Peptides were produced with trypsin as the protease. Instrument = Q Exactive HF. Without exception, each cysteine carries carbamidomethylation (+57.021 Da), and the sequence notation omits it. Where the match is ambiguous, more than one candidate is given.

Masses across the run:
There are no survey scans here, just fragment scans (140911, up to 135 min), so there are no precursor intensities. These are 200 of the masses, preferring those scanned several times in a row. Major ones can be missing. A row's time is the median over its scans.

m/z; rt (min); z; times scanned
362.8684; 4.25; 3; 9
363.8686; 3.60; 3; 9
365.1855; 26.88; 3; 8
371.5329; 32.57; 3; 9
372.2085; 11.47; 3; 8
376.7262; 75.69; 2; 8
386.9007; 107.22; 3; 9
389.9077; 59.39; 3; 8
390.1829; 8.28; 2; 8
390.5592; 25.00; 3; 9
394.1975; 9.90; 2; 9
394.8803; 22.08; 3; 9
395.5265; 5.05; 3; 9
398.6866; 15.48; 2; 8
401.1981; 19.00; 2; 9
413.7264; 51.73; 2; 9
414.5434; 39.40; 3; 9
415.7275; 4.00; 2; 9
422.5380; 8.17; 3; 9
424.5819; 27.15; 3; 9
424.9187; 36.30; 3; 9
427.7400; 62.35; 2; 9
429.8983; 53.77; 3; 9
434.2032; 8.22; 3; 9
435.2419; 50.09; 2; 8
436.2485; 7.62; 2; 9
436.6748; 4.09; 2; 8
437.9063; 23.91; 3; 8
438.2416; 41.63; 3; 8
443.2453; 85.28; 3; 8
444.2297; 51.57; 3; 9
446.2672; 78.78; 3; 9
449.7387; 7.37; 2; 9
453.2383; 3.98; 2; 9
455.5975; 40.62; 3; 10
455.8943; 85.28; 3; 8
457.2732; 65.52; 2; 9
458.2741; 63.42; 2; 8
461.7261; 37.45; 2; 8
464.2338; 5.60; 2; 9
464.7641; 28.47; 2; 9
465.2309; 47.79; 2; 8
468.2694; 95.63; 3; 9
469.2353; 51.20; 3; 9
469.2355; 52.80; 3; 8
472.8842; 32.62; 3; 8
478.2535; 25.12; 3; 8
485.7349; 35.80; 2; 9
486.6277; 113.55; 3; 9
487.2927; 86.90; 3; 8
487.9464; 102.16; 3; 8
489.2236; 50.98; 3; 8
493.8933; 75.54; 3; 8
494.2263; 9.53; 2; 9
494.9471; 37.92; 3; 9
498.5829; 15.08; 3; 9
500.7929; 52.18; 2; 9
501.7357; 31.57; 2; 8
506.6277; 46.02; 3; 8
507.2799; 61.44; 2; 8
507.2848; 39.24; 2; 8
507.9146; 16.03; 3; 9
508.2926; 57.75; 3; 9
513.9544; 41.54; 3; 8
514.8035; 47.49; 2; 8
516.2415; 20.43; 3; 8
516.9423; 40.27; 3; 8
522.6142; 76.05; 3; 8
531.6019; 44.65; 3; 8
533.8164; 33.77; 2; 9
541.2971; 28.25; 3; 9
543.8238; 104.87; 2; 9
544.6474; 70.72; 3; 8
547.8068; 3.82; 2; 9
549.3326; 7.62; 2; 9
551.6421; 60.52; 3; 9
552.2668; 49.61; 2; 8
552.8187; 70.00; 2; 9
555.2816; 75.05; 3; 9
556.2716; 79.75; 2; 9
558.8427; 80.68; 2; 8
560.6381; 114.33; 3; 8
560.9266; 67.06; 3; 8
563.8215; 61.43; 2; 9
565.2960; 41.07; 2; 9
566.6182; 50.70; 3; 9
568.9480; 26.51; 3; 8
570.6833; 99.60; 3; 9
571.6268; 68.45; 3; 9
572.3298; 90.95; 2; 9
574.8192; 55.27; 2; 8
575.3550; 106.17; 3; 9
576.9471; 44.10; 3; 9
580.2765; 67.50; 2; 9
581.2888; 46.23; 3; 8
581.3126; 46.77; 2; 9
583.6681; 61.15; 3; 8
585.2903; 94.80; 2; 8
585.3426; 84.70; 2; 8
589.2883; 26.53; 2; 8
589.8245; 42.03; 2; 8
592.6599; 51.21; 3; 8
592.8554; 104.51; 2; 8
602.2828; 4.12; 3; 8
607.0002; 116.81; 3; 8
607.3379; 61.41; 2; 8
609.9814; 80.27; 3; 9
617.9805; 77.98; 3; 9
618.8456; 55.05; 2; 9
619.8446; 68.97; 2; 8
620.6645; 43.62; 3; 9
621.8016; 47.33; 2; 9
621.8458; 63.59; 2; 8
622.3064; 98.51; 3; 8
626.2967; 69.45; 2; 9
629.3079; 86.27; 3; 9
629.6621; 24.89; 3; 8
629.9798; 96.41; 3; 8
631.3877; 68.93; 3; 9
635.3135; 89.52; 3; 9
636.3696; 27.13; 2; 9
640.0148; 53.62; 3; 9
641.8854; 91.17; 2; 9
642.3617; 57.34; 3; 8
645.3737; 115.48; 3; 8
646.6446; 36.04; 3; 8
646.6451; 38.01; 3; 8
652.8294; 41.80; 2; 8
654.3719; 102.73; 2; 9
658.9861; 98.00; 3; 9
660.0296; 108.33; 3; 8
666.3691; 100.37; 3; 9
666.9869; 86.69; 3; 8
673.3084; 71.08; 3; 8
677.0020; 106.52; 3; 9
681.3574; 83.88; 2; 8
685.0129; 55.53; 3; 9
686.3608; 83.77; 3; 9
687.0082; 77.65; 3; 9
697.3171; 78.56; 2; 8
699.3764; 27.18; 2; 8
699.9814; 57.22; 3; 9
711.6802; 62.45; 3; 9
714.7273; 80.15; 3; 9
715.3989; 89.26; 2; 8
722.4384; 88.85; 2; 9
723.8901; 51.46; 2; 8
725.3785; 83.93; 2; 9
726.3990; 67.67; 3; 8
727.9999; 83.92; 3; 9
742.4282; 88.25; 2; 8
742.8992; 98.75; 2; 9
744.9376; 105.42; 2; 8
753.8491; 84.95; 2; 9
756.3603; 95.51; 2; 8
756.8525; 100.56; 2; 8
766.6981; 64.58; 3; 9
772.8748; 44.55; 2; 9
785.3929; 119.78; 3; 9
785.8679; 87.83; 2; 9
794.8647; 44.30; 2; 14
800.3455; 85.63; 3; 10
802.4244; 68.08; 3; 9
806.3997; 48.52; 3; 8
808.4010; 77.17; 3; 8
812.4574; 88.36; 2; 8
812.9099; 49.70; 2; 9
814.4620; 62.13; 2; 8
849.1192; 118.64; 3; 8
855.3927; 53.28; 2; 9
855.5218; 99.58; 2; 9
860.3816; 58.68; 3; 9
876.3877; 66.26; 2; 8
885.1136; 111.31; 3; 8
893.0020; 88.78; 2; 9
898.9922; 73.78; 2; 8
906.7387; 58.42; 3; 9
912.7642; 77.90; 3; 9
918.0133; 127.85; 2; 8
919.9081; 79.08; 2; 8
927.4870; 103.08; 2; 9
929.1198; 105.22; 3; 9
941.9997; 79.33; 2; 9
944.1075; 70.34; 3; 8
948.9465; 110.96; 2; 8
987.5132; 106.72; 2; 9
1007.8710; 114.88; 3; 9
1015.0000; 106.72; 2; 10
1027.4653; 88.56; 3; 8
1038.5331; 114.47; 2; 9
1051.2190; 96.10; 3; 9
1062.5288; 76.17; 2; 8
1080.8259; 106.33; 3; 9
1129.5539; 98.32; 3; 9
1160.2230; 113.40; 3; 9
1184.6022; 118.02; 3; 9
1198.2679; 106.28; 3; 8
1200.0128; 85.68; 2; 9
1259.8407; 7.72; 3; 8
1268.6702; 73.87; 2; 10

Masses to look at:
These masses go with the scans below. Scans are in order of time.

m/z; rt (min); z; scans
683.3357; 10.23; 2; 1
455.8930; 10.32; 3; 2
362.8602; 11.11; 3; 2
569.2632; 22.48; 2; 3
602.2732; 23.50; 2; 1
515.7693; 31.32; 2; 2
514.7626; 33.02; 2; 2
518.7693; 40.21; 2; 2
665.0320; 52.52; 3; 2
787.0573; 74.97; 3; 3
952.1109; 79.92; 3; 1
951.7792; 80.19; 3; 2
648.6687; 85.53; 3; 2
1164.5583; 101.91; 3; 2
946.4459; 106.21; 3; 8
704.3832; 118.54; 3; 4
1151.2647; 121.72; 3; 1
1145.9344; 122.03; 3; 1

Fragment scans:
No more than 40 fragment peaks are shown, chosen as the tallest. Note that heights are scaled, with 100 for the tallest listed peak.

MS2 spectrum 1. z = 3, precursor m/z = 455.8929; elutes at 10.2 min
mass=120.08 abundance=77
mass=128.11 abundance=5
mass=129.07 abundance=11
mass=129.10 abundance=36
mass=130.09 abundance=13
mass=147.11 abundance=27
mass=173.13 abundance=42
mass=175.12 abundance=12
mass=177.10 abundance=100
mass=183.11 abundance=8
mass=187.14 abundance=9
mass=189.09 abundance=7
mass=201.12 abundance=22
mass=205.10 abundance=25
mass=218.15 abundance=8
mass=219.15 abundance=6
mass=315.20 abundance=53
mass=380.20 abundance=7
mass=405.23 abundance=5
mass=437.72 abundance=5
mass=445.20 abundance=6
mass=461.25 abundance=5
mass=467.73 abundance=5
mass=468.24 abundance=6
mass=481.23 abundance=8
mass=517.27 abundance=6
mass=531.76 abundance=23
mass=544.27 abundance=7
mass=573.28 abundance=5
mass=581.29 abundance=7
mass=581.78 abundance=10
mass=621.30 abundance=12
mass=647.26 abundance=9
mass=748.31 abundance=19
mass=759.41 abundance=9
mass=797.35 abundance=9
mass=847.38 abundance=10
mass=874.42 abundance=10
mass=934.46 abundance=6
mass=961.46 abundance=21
Annotation: y1 +K = 147.11; y2 +A = 218.15; y3 +P = 315.20; y5 +ND = 544.27; y7^2+ +SK = 380.20; y8 +D = 874.42; y8^2+ = 437.72; y9 +S = 961.46; y9^2+ = 481.23; y10^2+ +T = 531.76; y11^2+ +V = 581.29; b2 +GF = 205.10; y1-H2O = 129.10; y1-NH3 = 130.09; y2-NH3 = 201.12; a2 = 177.10; TS internal = 189.09; DSKN internal = 445.20; imm F = 120.08
Top candidate: GFVTSDSKNDPAK [high]

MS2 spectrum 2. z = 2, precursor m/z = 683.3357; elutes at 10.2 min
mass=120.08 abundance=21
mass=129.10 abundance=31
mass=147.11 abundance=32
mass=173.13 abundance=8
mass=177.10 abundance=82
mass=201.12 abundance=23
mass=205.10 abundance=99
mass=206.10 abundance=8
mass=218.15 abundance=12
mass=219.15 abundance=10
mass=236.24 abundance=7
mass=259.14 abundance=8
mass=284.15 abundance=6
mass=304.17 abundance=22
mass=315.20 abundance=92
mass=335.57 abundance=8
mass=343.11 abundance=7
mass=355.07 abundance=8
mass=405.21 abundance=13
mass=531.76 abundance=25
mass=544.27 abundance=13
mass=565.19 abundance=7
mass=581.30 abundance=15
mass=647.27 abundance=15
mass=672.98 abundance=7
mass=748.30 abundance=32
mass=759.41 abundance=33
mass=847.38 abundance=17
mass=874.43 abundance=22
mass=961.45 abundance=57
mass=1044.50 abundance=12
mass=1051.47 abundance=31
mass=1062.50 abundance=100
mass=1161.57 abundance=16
The same neutral mass as scan 1, at another charge and at about the same time. The peaks in common include that scan's y1, y2, y3, y5, y8, y9, y10^2+ and y11^2+.
Annotation: y1 +K = 147.11; y2 +A = 218.15; y3 +P = 315.20; y5 +ND = 544.27; y7 +SK = 759.41; y8 +D = 874.43; y9 +S = 961.45; y10 +T = 1062.50; y10^2+ = 531.76; y11 +V = 1161.57; y11^2+ = 581.30; b2 +GF = 205.10; b3 +V = 304.17; b4 +T = 405.21; b10 = 1051.47; y1-H2O = 129.10; y2-NH3 = 201.12; y10-H2O = 1044.50; a2 = 177.10; imm F = 120.08; b2 isotope = 206.10
Top candidate: GFVTSDSKNDPAK [high]

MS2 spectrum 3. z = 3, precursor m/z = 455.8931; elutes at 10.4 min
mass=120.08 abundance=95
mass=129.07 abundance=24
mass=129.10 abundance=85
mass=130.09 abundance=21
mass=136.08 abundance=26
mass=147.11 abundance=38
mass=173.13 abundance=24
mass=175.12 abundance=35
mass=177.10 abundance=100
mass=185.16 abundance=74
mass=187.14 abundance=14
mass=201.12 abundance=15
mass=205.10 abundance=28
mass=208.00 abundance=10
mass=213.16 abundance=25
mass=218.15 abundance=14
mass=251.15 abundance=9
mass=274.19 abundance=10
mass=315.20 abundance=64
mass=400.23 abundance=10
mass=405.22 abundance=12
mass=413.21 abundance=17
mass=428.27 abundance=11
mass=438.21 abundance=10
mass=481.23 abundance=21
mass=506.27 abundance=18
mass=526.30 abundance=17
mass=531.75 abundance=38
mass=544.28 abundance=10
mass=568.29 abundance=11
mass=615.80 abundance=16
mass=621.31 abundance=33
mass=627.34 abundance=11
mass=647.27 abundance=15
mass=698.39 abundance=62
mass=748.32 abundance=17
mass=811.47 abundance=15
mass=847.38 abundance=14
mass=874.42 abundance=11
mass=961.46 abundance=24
Same precursor as scan 1 and at about the same time. The peaks in common include that scan's y1, y2, y3, y5, y8, y9, y9^2+ and y10^2+.
Annotation: y1 +K = 147.11; y2 +A = 218.15; y3 +P = 315.20; y5 +ND = 544.28; y8 +DSK = 874.42; y9 +S = 961.46; y9^2+ = 481.23; y10^2+ +T = 531.75; b2 +GF = 205.10; y1-H2O = 129.10; y1-NH3 = 130.09; y2-NH3 = 201.12; a2 = 177.10; imm F = 120.08
Top candidate: GFVTSDSKNDPAK [high]

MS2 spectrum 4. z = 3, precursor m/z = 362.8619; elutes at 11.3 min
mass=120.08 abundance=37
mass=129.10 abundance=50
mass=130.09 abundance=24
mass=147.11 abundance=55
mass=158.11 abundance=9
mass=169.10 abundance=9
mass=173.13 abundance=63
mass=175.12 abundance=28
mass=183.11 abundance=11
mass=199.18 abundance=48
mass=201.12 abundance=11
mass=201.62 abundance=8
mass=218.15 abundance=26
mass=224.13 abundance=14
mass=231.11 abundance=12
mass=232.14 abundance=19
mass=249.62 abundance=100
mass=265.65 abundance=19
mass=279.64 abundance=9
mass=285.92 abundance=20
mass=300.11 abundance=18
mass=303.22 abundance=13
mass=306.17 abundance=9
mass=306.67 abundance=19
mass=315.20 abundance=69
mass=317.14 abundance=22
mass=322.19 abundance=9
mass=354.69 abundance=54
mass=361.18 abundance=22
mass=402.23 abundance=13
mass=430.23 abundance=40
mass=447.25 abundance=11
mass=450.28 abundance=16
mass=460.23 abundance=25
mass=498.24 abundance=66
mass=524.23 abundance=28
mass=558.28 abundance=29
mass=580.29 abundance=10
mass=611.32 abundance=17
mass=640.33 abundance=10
Annotation: y1 +K = 147.11; y2 +A = 218.15; y3 +P = 315.20; y3^2+ = 158.11; b2 +CR = 317.14; b3 +I = 430.23; b4 +Q = 558.28; b4^2+ = 279.64; y1-H2O = 129.10; y1-NH3 = 130.09; y2-NH3 = 201.12; b2-NH3 = 300.11; b5-NH3 = 640.33; a3 = 402.23
Top candidate: CRIQVDPAK [medium] / CRLQVDPAK [very low]

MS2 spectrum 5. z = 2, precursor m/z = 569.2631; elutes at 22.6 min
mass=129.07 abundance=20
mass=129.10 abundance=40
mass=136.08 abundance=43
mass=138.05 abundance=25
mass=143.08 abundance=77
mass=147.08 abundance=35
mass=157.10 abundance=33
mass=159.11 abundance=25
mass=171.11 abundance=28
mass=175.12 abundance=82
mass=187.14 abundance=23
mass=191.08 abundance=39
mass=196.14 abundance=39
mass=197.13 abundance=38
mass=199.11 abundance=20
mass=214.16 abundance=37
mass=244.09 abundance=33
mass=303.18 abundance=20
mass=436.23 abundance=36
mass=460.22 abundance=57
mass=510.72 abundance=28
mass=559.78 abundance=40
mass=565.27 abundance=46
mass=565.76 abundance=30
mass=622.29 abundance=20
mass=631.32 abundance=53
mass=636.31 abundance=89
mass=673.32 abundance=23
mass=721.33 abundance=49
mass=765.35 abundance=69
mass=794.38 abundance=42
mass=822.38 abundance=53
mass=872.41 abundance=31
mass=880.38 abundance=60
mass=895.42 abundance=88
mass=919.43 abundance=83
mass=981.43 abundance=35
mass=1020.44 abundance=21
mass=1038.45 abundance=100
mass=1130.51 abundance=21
Annotation: y1 +R = 175.12; y3 +FN = 436.23; y4 +E = 565.27; y5 +A = 636.31; y6 +E = 765.35; y7 +D = 880.38; y8 +T = 981.43; y9 +G = 1038.45; b2 +VG = 157.10; y9-H2O = 1020.44; y9-H2O^2+ = 510.72; a2 = 129.10
Top candidate: VGTDEAEFNR [high]

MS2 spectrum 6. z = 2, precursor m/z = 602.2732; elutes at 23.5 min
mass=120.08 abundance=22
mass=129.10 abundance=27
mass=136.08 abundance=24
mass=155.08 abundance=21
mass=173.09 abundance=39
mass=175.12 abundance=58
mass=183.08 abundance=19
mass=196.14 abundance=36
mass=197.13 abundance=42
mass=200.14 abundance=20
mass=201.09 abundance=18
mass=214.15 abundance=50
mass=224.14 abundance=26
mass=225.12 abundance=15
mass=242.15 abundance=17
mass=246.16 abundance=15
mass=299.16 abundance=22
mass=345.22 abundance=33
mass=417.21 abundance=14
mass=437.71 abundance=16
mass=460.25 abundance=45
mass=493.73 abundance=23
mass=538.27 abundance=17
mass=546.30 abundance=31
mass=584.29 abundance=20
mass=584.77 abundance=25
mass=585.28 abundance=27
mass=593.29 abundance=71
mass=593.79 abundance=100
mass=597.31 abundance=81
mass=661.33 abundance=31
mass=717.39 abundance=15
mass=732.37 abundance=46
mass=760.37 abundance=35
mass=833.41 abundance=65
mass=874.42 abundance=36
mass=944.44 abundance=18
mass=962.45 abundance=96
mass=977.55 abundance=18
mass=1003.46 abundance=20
Annotation: y1 +R = 175.12; y2 +A = 246.16; y3 +V = 345.22; y4 +D = 460.25; y5 +H = 597.31; y5^2+ = 299.16; y6 +Y = 760.37; y7 +N = 874.42; y7^2+ = 437.71; y8 +E = 1003.46; b2 +EA = 201.09; y8-NH3^2+ = 493.73; b2-H2O = 183.08; a2 = 173.09; imm Y = 136.08
Top candidate: EAENYHDVAR [high]

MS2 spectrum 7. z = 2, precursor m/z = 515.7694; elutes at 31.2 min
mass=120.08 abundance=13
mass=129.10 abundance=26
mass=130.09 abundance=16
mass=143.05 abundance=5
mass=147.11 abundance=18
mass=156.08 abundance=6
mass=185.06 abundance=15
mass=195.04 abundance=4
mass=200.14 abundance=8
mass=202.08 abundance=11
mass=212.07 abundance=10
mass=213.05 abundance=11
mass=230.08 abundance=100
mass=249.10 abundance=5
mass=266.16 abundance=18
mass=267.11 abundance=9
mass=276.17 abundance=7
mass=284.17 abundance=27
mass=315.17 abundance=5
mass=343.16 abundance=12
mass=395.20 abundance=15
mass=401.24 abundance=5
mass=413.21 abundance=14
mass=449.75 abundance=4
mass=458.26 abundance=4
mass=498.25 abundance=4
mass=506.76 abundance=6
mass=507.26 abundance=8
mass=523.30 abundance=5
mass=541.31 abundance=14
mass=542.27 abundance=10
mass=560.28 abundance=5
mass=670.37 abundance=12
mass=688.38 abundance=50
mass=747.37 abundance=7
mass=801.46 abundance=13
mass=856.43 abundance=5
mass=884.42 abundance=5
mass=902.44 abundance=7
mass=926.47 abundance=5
Annotation: y1 +K = 147.11; y2 +H = 284.17; y3 +E = 413.21; y4 +K = 541.31; y5 +F = 688.38; y6 +I = 801.46; y6^2+ = 401.24; y7^2+ +N = 458.26; b2 +DN = 230.08; b3 +I = 343.16; b6 +FKE = 747.37; b7 +H = 884.42; y1-H2O = 129.10; y1-NH3 = 130.09; y2-H2O = 266.16; y3-H2O = 395.20; y4-H2O = 523.30; y5-H2O = 670.37; y7-NH3^2+ = 449.75; b2-H2O = 212.07; b2-NH3 = 213.05; a2 = 202.08; a3 = 315.17; a7 = 856.43; parent-H2O^2+ = 506.76; parent-NH3^2+ = 507.26; EH-H2O internal = 249.10; EH internal = 267.11; FK internal = 276.17; FKEH internal = 542.27; imm F = 120.08
Top candidate: DNIFKEHK [high]

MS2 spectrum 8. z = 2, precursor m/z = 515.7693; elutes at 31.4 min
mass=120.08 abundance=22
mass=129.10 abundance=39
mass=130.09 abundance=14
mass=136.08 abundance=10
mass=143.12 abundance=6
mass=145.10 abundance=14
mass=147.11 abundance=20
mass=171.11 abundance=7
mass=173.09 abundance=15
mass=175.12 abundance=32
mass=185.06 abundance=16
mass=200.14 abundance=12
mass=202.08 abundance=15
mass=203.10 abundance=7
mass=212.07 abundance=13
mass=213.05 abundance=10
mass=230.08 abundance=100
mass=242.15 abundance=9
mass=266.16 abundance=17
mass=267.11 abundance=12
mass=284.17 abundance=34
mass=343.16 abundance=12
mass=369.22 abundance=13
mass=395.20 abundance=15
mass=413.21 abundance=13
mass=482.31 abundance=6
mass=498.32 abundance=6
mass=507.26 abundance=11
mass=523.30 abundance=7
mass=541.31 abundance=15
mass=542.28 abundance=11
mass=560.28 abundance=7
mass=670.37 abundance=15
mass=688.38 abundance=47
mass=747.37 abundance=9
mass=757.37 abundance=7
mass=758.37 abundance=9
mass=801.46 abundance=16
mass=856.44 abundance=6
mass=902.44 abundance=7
Same precursor as scan 7 and at about the same time. Recurring here: scan 7's b3, b6, y1, y2, y3, y4, y5 and y6.
Annotation: y1 +K = 147.11; y2 +H = 284.17; y3 +E = 413.21; y4 +K = 541.31; y5 +F = 688.38; y6 +I = 801.46; b2 +DN = 230.08; b3 +I = 343.16; b6 +FKE = 747.37; y1-H2O = 129.10; y1-NH3 = 130.09; y2-H2O = 266.16; y3-H2O = 395.20; y4-H2O = 523.30; y5-H2O = 670.37; b2-H2O = 212.07; b2-NH3 = 213.05; a2 = 202.08; parent-NH3^2+ = 507.26; EH internal = 267.11; imm F = 120.08
Top candidate: DNIFKEHK [high]

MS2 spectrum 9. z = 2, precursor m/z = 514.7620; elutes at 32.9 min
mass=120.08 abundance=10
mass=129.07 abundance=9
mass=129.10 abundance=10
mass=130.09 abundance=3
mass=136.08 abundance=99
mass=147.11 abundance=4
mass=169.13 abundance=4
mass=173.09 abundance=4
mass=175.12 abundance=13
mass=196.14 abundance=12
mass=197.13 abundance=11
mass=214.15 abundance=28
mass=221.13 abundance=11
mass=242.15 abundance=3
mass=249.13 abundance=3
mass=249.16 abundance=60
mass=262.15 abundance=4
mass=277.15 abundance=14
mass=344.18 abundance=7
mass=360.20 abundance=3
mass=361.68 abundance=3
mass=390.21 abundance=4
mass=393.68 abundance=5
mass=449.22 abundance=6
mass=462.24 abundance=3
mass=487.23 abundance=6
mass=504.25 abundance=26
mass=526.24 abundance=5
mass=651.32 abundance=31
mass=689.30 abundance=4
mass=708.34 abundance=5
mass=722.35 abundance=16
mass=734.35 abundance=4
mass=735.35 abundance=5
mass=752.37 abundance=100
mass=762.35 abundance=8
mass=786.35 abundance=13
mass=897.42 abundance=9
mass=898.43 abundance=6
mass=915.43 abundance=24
Annotation: y1 +R = 175.12; y2 +S = 262.15; y3 +Q = 390.21; y4 +N = 504.25; y5 +F = 651.32; y6 +T = 752.37; y7 +Y = 915.43; b2 +LY = 277.15; y4-NH3 = 487.23; y6-H2O = 734.35; y6-NH3 = 735.35; y7-H2O = 897.42; y7-H2O^2+ = 449.22; b3-H2O = 360.20; a2 = 249.16; imm F = 120.08; imm Y = 136.08
Top candidate: LYTFNQSR [high]

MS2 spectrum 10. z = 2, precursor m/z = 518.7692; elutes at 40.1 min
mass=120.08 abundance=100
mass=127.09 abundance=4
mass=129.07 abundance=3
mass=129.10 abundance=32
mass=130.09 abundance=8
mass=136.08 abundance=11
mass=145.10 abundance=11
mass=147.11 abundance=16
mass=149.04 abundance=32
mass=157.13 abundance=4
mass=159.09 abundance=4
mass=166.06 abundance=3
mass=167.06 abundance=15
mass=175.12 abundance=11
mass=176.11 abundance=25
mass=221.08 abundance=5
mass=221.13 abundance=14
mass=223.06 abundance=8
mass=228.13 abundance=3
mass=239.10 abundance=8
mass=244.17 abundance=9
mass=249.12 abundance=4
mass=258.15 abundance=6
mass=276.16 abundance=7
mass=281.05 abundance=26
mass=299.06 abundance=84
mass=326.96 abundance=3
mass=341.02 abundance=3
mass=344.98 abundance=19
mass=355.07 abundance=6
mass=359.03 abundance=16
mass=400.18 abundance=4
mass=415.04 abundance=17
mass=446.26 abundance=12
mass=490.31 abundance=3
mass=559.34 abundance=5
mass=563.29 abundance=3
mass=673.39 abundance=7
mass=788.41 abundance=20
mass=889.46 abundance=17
Annotation: y1 +K = 147.11; y2 +E = 276.16; y4 +GI = 446.26; y5 +I = 559.34; y6 +N = 673.39; y7 +D = 788.41; y8 +T = 889.46; b2 +FT = 249.12; y1-H2O = 129.10; y1-NH3 = 130.09; y2-H2O = 258.15; a2 = 221.13; DNIG internal = 400.18; imm F = 120.08
Top candidate: FTDNIGIEK [high]

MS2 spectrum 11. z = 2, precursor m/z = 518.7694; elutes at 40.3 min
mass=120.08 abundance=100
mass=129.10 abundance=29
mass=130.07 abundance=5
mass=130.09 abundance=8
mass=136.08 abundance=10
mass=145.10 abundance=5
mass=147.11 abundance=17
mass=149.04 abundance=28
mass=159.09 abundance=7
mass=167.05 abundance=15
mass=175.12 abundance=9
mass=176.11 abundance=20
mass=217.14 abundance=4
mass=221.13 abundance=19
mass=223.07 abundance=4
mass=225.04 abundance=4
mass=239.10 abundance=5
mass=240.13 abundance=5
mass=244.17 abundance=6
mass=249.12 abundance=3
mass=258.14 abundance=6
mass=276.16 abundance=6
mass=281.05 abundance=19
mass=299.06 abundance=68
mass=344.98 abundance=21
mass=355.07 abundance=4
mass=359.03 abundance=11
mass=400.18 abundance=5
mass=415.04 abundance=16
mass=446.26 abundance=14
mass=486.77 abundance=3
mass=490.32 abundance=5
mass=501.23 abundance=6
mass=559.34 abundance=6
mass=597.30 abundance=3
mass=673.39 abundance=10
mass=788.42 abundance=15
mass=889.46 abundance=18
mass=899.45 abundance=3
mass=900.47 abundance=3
The same precursor as scan 10 and at about the same time. The peaks in common include that scan's b2, y1, y2, y4, y5, y6, y7 and y8.
Annotation: y1 +K = 147.11; y2 +E = 276.16; y4 +GI = 446.26; y5 +I = 559.34; y6 +N = 673.39; y7 +D = 788.42; y8 +T = 889.46; b2 +FT = 249.12; y1-H2O = 129.10; y1-NH3 = 130.09; y2-H2O = 258.14; a2 = 221.13; DNIG internal = 400.18; imm F = 120.08
Top candidate: FTDNIGIEK [high]

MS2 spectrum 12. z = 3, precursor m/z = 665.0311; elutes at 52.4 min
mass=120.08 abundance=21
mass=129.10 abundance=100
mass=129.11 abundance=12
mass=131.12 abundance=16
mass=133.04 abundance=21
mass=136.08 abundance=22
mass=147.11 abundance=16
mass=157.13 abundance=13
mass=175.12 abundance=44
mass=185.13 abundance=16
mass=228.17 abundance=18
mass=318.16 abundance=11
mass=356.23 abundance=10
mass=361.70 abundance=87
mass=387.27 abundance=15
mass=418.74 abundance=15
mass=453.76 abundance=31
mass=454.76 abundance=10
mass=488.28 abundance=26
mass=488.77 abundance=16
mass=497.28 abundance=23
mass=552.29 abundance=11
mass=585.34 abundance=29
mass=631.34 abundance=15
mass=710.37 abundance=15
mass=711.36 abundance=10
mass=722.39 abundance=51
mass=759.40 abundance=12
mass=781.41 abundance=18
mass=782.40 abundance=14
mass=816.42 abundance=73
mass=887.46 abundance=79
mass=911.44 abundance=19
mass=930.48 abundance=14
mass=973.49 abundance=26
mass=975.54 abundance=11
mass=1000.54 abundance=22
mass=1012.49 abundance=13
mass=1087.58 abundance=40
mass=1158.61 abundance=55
Annotation: y1 +R = 175.12; y3 +IV = 387.27; y5 +ED = 631.34; y6 +Q = 759.40; y7 +G = 816.42; y8 +A = 887.46; y9 +L = 1000.54; y10 +S = 1087.58; y11 +A = 1158.61; b6 = 585.34; b7 +H = 722.39; b7^2+ = 361.70; b9^2+ +IA = 453.76; b10^2+ +S = 497.28; b10-H2O = 975.54; b10-H2O^2+ = 488.28; b10-NH3^2+ = 488.77; AL-CO internal = 157.13; AL internal = 185.13; imm R = 129.11
Top candidate: KGNTALHIASLAGQEDIVR [high]

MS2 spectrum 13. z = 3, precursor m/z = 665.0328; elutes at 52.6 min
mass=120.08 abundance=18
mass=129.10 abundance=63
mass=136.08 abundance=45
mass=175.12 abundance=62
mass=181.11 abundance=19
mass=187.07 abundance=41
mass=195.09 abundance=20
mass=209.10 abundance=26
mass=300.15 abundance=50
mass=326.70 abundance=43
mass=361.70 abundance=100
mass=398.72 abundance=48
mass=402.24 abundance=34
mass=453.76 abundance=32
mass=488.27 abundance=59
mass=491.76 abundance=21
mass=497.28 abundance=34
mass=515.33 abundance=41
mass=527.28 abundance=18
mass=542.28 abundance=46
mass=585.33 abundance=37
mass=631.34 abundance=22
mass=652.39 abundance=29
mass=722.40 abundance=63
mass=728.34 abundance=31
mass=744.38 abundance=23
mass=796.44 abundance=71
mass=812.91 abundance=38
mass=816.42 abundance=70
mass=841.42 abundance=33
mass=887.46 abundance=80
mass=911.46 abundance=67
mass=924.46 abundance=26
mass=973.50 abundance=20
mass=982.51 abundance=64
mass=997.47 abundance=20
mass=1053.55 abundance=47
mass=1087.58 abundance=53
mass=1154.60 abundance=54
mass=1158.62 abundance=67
The same precursor as scan 12 and at about the same time. Recurring here: scan 12's b9^2+, b10^2+, y1, y5, y7, y8, y10 and y11.
Annotation: y1 +R = 175.12; y5 = 631.34; y7 +GQ = 816.42; y8 +A = 887.46; y10 +SL = 1087.58; y11 +A = 1158.62; b6 = 585.33; b7 +H = 722.40; b7^2+ = 361.70; b9^2+ +IA = 453.76; b10^2+ +S = 497.28; b10-H2O^2+ = 488.27
Top candidate: KGNTALHIASLAGQEDIVR [high]

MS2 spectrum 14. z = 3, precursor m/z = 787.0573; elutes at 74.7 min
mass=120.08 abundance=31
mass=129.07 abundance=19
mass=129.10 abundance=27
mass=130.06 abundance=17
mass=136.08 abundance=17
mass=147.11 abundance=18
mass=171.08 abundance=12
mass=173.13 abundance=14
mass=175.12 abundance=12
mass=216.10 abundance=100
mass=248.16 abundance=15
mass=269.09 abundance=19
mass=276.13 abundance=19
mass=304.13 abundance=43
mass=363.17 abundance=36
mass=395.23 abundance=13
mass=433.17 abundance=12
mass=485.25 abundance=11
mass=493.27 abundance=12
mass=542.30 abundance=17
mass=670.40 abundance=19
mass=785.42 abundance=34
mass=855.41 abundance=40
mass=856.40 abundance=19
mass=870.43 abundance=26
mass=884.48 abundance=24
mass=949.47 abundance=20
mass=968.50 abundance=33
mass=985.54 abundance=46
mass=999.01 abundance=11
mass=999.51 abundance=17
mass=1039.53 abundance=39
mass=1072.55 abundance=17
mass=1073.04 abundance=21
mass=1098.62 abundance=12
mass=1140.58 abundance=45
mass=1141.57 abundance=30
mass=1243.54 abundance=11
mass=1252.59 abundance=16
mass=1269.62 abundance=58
Annotation: y1 +K = 147.11; y2 +T = 248.16; y3 +F = 395.23; y4 +F = 542.30; y5 +K = 670.40; y6 +D = 785.42; y7 +V = 884.48; y8 +T = 985.54; y8^2+ = 493.27; y9 +L = 1098.62; y15^2+ = 870.43; y17^2+ +SA = 949.47; y18^2+ +V = 999.01; y19^2+ +F = 1072.55; b2 +TN = 216.10; b3 +F = 363.17; y1-H2O = 129.10; y8-NH3 = 968.50; b12-H2O = 1243.54; imm F = 120.08; y18^2+ isotope = 999.51
Top candidate: TNFVSAHDTNSSLTVDKFFTK [high]

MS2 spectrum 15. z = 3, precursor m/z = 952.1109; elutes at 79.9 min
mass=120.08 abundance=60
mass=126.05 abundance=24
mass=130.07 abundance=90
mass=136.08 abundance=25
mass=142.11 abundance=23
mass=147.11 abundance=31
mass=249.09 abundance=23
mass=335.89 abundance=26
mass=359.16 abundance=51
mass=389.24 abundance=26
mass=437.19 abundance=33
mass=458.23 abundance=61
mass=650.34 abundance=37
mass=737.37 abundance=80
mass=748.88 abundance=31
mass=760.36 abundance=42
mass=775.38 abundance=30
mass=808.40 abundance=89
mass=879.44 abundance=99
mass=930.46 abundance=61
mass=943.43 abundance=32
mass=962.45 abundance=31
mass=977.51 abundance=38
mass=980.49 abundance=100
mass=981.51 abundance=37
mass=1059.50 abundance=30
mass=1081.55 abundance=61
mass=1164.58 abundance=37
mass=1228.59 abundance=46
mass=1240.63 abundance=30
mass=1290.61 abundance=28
Annotation: y1 +K = 147.11; y3 +LE = 389.24; y6 +SSS = 650.34; y7 +S = 737.37; y8 +A = 808.40; y9 +A = 879.44; y10 +T = 980.49; y11 +T = 1081.55; y12 +M(ox) = 1228.59; b8 = 977.51; y2-NH3^2+ = 130.07; y12-CH4SO = 1164.58; b6-H2O = 775.38; M(ox)T internal = 249.09; LCY internal = 437.19; imm F = 120.08; imm Y = 136.08
Top candidate: EKLCYVALDFEQEM(ox)TTAASSSSLEK isolated at M+1 [fairly high]

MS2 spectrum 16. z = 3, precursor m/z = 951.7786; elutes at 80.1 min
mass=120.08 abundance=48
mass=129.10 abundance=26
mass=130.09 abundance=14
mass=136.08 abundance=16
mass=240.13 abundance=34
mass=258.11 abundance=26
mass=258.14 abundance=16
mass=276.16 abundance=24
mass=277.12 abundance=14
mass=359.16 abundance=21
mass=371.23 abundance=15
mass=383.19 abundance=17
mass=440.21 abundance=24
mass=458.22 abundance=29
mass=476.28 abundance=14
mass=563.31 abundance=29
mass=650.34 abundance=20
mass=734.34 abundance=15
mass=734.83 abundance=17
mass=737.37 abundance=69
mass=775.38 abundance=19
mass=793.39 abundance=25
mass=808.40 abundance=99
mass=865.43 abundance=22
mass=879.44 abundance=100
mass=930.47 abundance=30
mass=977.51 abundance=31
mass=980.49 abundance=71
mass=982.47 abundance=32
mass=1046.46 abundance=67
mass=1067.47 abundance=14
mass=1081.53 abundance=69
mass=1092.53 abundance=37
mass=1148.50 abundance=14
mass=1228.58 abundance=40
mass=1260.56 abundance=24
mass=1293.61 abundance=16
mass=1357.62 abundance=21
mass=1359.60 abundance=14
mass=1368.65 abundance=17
Annotation: y2 +EK = 276.16; y4 +SL = 476.28; y5 +S = 563.31; y6 +S = 650.34; y7 +S = 737.37; y8 +A = 808.40; y9 +A = 879.44; y10 +T = 980.49; y11 +T = 1081.53; y12 +M(ox) = 1228.58; y13 +E = 1357.62; b2 +EK = 258.14; b3 +L = 371.23; b6 +CYV = 793.39; b8 +AL = 977.51; b9 +D = 1092.53; b11 +FE = 1368.65; y1-H2O = 129.10; y1-NH3 = 130.09; y13-CH4SO = 1293.61; y14-H2O^2+ = 734.34; y14-NH3^2+ = 734.83; b2-H2O = 240.13; b6-H2O = 775.38; EQ internal = 258.11; FE internal = 277.12; imm F = 120.08; imm Y = 136.08
Top candidate: EKLCYVALDFEQEM(ox)TTAASSSSLEK [high]

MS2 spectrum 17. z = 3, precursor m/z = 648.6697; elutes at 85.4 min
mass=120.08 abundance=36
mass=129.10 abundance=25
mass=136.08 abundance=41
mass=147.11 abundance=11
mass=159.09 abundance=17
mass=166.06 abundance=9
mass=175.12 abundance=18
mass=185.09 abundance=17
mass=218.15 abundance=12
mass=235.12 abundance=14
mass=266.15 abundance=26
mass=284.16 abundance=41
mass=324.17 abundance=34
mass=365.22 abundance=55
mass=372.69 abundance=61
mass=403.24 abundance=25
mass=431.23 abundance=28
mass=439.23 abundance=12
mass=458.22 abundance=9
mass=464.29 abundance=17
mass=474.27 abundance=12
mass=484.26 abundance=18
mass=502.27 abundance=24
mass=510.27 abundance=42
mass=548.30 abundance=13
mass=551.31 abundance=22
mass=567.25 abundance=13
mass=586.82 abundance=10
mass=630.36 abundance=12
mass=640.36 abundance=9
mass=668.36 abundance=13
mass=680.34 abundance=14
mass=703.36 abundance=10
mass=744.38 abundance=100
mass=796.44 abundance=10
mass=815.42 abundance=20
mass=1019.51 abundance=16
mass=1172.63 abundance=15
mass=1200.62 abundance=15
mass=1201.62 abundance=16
Annotation: y1 +R = 175.12; y4 +TAY = 510.27; y5^2+ +H = 324.17; y6 +P = 744.38; y6^2+ = 372.69; y7 +A = 815.42; y9 +GF = 1019.51; y14^3+ = 548.30; b6 = 796.44; b10 = 1200.62; a10 = 1172.63; PH internal = 235.12; imm F = 120.08; imm Y = 136.08; imm W = 159.09; b10 isotope = 1201.62
Top candidate: WDKPIREGFAPHTAYR [high]

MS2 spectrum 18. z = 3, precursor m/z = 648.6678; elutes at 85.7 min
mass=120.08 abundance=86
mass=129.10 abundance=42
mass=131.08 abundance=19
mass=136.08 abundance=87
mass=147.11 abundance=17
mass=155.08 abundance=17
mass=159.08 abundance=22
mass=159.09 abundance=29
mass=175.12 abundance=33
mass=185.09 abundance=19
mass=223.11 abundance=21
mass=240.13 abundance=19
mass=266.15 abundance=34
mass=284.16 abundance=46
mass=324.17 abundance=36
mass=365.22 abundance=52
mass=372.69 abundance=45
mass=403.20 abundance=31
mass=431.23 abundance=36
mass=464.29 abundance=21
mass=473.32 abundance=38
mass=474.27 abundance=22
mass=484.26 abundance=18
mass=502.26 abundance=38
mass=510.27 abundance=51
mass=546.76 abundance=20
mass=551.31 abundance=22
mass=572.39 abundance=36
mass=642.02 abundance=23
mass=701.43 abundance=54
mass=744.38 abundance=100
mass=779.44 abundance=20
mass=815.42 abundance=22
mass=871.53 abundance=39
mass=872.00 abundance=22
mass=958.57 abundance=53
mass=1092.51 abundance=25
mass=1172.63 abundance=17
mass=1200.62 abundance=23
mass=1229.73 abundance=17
Same precursor as scan 17 and at about the same time. Shared peaks include scan 17's b10, y1, y4, y5^2+, y6, y6^2+ and y7.
Annotation: y1 +R = 175.12; y4 +TAY = 510.27; y5^2+ +H = 324.17; y6 +P = 744.38; y6^2+ = 372.69; y7 +A = 815.42; b10 = 1200.62; a10 = 1172.63; imm F = 120.08; imm Y = 136.08; imm W = 159.09
Top candidate: WDKPIREGFAPHTAYR [fairly high]

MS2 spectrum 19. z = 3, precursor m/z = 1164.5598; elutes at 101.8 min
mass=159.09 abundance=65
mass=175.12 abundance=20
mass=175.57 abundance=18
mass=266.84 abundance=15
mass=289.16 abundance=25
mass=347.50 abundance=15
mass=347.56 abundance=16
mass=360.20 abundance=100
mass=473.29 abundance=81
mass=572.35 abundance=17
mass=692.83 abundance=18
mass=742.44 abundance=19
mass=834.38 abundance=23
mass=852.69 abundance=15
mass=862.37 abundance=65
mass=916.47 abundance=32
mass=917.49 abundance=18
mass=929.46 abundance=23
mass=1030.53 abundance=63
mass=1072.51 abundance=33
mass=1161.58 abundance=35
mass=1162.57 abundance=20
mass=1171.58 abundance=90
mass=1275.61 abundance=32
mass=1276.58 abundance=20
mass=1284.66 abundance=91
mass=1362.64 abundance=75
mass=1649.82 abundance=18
Annotation: y1 +R = 175.12; y2 +N = 289.16; y3 +A = 360.20; y4 +I = 473.29; y5 +V = 572.35; y8 +TNE = 916.47; y9 +N = 1030.53; y10 +M = 1161.58; y11 +N = 1275.61; y12 +S = 1362.64; b7 = 862.37; b9 +PL = 1072.51; b10 +V = 1171.58; b11 +I = 1284.66; a7 = 834.38; imm W = 159.09
Top candidate: LYDEGHFPLVIWQTGSGTQSNMNTNEVIANR [fairly high]

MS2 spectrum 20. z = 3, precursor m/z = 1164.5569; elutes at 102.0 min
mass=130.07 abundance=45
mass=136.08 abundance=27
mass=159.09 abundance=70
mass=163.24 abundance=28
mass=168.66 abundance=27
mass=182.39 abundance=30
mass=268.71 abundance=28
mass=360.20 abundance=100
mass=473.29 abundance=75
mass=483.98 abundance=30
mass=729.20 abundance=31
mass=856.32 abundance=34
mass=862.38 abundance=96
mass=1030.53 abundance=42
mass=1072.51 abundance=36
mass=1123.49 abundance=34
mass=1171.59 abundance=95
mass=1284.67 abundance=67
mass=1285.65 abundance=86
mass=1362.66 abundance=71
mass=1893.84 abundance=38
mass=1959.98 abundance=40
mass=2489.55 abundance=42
Same precursor as scan 19 and at about the same time. Shared peaks include scan 19's b7, b9, b10, b11, y3, y4, y9 and y12.
Annotation: y3 +ANR = 360.20; y4 +I = 473.29; y9 = 1030.53; y12 +SNM = 1362.66; b7 = 862.38; b9 +PL = 1072.51; b10 +V = 1171.59; b11 +I = 1284.67; imm Y = 136.08; imm W = 159.09
Top candidate: LYDEGHFPLVIWQTGSGTQSNMNTNEVIANR [fairly high]

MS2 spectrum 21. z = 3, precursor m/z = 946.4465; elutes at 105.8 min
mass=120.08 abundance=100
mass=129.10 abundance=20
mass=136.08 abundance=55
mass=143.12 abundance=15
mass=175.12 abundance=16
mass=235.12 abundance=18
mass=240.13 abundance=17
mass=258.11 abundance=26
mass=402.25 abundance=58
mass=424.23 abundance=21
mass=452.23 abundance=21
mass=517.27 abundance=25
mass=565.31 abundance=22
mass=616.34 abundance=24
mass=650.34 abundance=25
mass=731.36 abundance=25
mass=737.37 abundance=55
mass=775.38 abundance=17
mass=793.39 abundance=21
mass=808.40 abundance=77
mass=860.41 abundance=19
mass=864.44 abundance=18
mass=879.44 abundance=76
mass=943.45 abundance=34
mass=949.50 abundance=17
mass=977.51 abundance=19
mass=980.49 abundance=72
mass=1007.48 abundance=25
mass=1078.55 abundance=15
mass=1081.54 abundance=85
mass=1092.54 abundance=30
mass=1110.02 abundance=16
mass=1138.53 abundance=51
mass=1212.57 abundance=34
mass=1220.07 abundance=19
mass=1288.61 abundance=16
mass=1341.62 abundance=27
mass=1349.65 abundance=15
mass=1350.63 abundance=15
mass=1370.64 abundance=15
Compared with scan 16, the neutral mass is about 16.00 Da lighter. Shared peaks include that scan's b8, b9, y6, y7, y8, y9, y10 and y11. Moved by the same mass: scan 16's y12 to 1212.57, y13 to 1341.62.
Annotation: y6 = 650.34; y7 +S = 737.37; y8 +A = 808.40; y9 +A = 879.44; y10 +T = 980.49; y11 +T = 1081.54; y12 +M = 1212.57; y13 +E = 1341.62; b6 = 793.39; b7 +A = 864.44; b8 +L = 977.51; b9 +D = 1092.54; y1-H2O = 129.10; b2-H2O = 240.13; b6-H2O = 775.38; b11-H2O = 1350.63; EQ internal = 258.11; imm F = 120.08; imm Y = 136.08
Top candidate: EKLCYVALDFEQEMTTAASSSSLEK [high]

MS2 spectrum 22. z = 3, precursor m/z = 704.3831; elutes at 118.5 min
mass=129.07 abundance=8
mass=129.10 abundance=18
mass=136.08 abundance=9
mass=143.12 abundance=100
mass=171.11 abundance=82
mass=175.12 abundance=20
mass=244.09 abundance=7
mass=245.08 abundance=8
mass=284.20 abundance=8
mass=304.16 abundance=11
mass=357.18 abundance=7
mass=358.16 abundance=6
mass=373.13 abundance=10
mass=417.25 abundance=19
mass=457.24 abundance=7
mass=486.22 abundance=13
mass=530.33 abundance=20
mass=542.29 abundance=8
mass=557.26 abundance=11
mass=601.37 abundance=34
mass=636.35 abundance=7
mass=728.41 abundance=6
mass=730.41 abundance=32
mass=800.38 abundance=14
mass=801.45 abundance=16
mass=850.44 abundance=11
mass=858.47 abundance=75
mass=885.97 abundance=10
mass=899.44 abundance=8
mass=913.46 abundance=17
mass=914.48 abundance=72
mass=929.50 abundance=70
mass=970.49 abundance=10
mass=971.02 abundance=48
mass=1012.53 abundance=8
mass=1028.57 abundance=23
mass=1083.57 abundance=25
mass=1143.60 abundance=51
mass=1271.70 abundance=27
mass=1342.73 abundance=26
Annotation: y1 +R = 175.12; y2 +E = 304.16; y3 +L = 417.25; y4 +L = 530.33; y5 +A = 601.37; y6 +E = 730.41; y7 +A = 801.45; y8 +G = 858.47; y9 +A = 929.50; y10 +V = 1028.57; y11 +D = 1143.60; y12 +K = 1271.70; y12^2+ = 636.35; y13 +A = 1342.73; y14^2+ +L = 728.41; y16^2+ +DE = 850.44; y17^2+ +A = 885.97; y18^2+ +G = 914.48; y19^2+ +I = 971.02; b2 +AV = 171.11; b3 +I = 284.20; b11 = 1083.57; b11^2+ = 542.29; a2 = 143.12; GA internal = 129.07; GAD internal = 244.09; DE internal = 245.08; IGAD internal = 357.18; DEL internal = 358.16; GADE internal = 373.13
Top candidate: AVIGADELAKDVAGAEALLER [high]

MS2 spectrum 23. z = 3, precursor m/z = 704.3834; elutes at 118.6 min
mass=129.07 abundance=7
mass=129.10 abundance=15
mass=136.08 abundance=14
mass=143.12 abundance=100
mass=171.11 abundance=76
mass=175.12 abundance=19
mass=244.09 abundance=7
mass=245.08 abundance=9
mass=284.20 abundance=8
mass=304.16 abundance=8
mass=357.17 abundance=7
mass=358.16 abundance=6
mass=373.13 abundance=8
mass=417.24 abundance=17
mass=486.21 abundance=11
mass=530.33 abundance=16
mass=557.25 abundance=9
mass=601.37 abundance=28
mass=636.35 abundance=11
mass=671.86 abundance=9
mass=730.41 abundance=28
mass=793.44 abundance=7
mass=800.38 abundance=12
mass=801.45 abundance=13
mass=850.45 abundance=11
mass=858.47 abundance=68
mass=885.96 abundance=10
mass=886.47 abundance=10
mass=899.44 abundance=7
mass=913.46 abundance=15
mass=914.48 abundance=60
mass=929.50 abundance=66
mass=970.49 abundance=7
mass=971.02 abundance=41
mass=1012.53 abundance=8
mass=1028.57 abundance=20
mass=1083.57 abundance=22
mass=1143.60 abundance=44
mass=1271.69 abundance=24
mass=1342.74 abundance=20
The same precursor as scan 22 and at about the same time. Shared peaks include scan 22's y10, y11, y12, y12^2+, y13, y16^2+, y18^2+ and y19^2+.
Annotation: y1 +R = 175.12; y2 +E = 304.16; y3 +L = 417.24; y4 +L = 530.33; y5 +A = 601.37; y6 +E = 730.41; y7 +A = 801.45; y8 +G = 858.47; y9 +A = 929.50; y10 +V = 1028.57; y11 +D = 1143.60; y12 +K = 1271.69; y12^2+ = 636.35; y13 +A = 1342.74; y13^2+ = 671.86; y16^2+ +DEL = 850.45; y18^2+ +GA = 914.48; y19^2+ +I = 971.02; b2 +AV = 171.11; b3 +I = 284.20; b11 = 1083.57; a2 = 143.12; GA internal = 129.07; GAD internal = 244.09; DE internal = 245.08; IGAD internal = 357.17; GADE internal = 373.13
Top candidate: AVIGADELAKDVAGAEALLER [high]

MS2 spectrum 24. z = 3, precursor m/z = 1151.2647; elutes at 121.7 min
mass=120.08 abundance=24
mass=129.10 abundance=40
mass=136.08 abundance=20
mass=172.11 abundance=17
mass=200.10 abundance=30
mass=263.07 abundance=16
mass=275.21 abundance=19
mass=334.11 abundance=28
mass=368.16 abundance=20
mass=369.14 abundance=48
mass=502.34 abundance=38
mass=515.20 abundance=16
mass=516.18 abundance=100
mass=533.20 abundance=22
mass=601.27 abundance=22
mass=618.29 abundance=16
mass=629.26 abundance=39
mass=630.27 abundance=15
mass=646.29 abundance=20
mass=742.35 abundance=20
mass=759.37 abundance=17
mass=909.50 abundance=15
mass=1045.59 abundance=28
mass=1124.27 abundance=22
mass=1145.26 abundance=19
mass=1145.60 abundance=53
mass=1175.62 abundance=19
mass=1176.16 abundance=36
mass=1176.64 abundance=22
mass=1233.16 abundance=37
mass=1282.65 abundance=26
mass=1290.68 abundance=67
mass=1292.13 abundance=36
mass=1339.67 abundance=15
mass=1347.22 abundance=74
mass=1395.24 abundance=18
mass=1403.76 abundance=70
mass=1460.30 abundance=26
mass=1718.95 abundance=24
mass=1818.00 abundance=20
Annotation: y2 +KK = 275.21; y4 +NL = 502.34; y15 = 1718.95; y16 +V = 1818.00; y22^2+ = 1233.16; y23^2+ +D = 1290.68; y24^2+ +L = 1347.22; y25^2+ +L = 1403.76; y26^2+ +I = 1460.30; b2 +QA = 200.10; b5 +ADM(ox) = 533.20; b6 +I = 646.29; b7 +L = 759.37; y1-H2O = 129.10; y25-NH3^2+ = 1395.24; b4-H2O = 368.16; b4-NH3 = 369.14; b5-H2O = 515.20; b5-NH3 = 516.18; b6-NH3 = 629.26; b7-NH3 = 742.35; a2 = 172.11; a6 = 618.29; parent-H2O^3+ = 1145.26; parent-NH3^3+ = 1145.60; DM(ox) internal = 263.07; ADM(ox) internal = 334.11; imm F = 120.08
Top candidate: QAADM(ox)ILLDDNFASIVTGVEEGRLIFDNLKK [fairly high]

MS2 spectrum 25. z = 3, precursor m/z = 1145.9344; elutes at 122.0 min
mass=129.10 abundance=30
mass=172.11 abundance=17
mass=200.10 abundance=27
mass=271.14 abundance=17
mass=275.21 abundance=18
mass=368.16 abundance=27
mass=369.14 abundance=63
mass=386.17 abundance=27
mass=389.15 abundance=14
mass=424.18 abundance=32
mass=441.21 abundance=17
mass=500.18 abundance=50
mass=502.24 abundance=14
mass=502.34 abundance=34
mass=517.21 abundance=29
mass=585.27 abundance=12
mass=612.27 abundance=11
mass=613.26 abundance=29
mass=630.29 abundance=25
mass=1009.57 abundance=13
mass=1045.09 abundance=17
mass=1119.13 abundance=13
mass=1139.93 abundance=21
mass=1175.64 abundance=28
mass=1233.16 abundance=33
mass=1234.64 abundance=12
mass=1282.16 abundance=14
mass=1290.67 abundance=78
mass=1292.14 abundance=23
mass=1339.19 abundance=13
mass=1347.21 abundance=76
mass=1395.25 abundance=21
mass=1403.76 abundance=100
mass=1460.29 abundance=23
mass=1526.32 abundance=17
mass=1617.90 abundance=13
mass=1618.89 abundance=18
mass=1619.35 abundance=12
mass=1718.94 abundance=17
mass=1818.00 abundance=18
Against scan 24, this peptide measures about 15.99 Da lighter. Shared peaks include scan 24's y4, y15, y16, y22^2+, y23^2+, y24^2+, y25^2+ and y26^2+. Moved by the same mass: scan 24's b5 to 517.21, b6 to 630.29.
Annotation: y2 +KK = 275.21; y4 +NL = 502.34; y14 = 1617.90; y15 +T = 1718.94; y16 +V = 1818.00; y18^2+ +SI = 1009.57; y19^2+ +A = 1045.09; y21^2+ +NF = 1175.64; y22^2+ +D = 1233.16; y23^2+ +D = 1290.67; y24^2+ +L = 1347.21; y25^2+ +L = 1403.76; y26^2+ +I = 1460.29; b2 +QA = 200.10; b3 +A = 271.14; b4 +D = 386.17; b5 +M = 517.21; b6 +I = 630.29; y1-H2O = 129.10; y23-NH3^2+ = 1282.16; y25-NH3^2+ = 1395.25; b4-H2O = 368.16; b4-NH3 = 369.14; b5-NH3 = 500.18; b6-NH3 = 613.26; a2 = 172.11; parent-H2O^3+ = 1139.93; AADM internal = 389.15; y14 isotope = 1618.89
Top candidate: QAADMILLDDNFASIVTGVEEGRLIFDNLKK [high]

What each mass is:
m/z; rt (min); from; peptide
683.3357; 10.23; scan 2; GFVTSDSKNDPAK
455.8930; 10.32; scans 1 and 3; GFVTSDSKNDPAK
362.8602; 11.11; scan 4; CRIQVDPAK (I or L uncertain)
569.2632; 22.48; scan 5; VGTDEAEFNR
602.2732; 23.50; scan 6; EAENYHDVAR
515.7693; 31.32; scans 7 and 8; DNIFKEHK
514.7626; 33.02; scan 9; LYTFNQSR
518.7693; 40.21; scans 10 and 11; FTDNIGIEK
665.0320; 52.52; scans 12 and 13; KGNTALHIASLAGQEDIVR
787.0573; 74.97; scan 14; TNFVSAHDTNSSLTVDKFFTK
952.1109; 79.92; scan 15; EKLCYVALDFEQEM(ox)TTAASSSSLEK isolated at M+1
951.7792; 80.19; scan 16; EKLCYVALDFEQEM(ox)TTAASSSSLEK
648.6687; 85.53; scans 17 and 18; WDKPIREGFAPHTAYR
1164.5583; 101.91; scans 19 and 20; LYDEGHFPLVIWQTGSGTQSNMNTNEVIANR
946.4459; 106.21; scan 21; EKLCYVALDFEQEMTTAASSSSLEK
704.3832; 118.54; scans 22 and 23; AVIGADELAKDVAGAEALLER
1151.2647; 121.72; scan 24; QAADM(ox)ILLDDNFASIVTGVEEGRLIFDNLKK
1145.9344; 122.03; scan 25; QAADMILLDDNFASIVTGVEEGRLIFDNLKK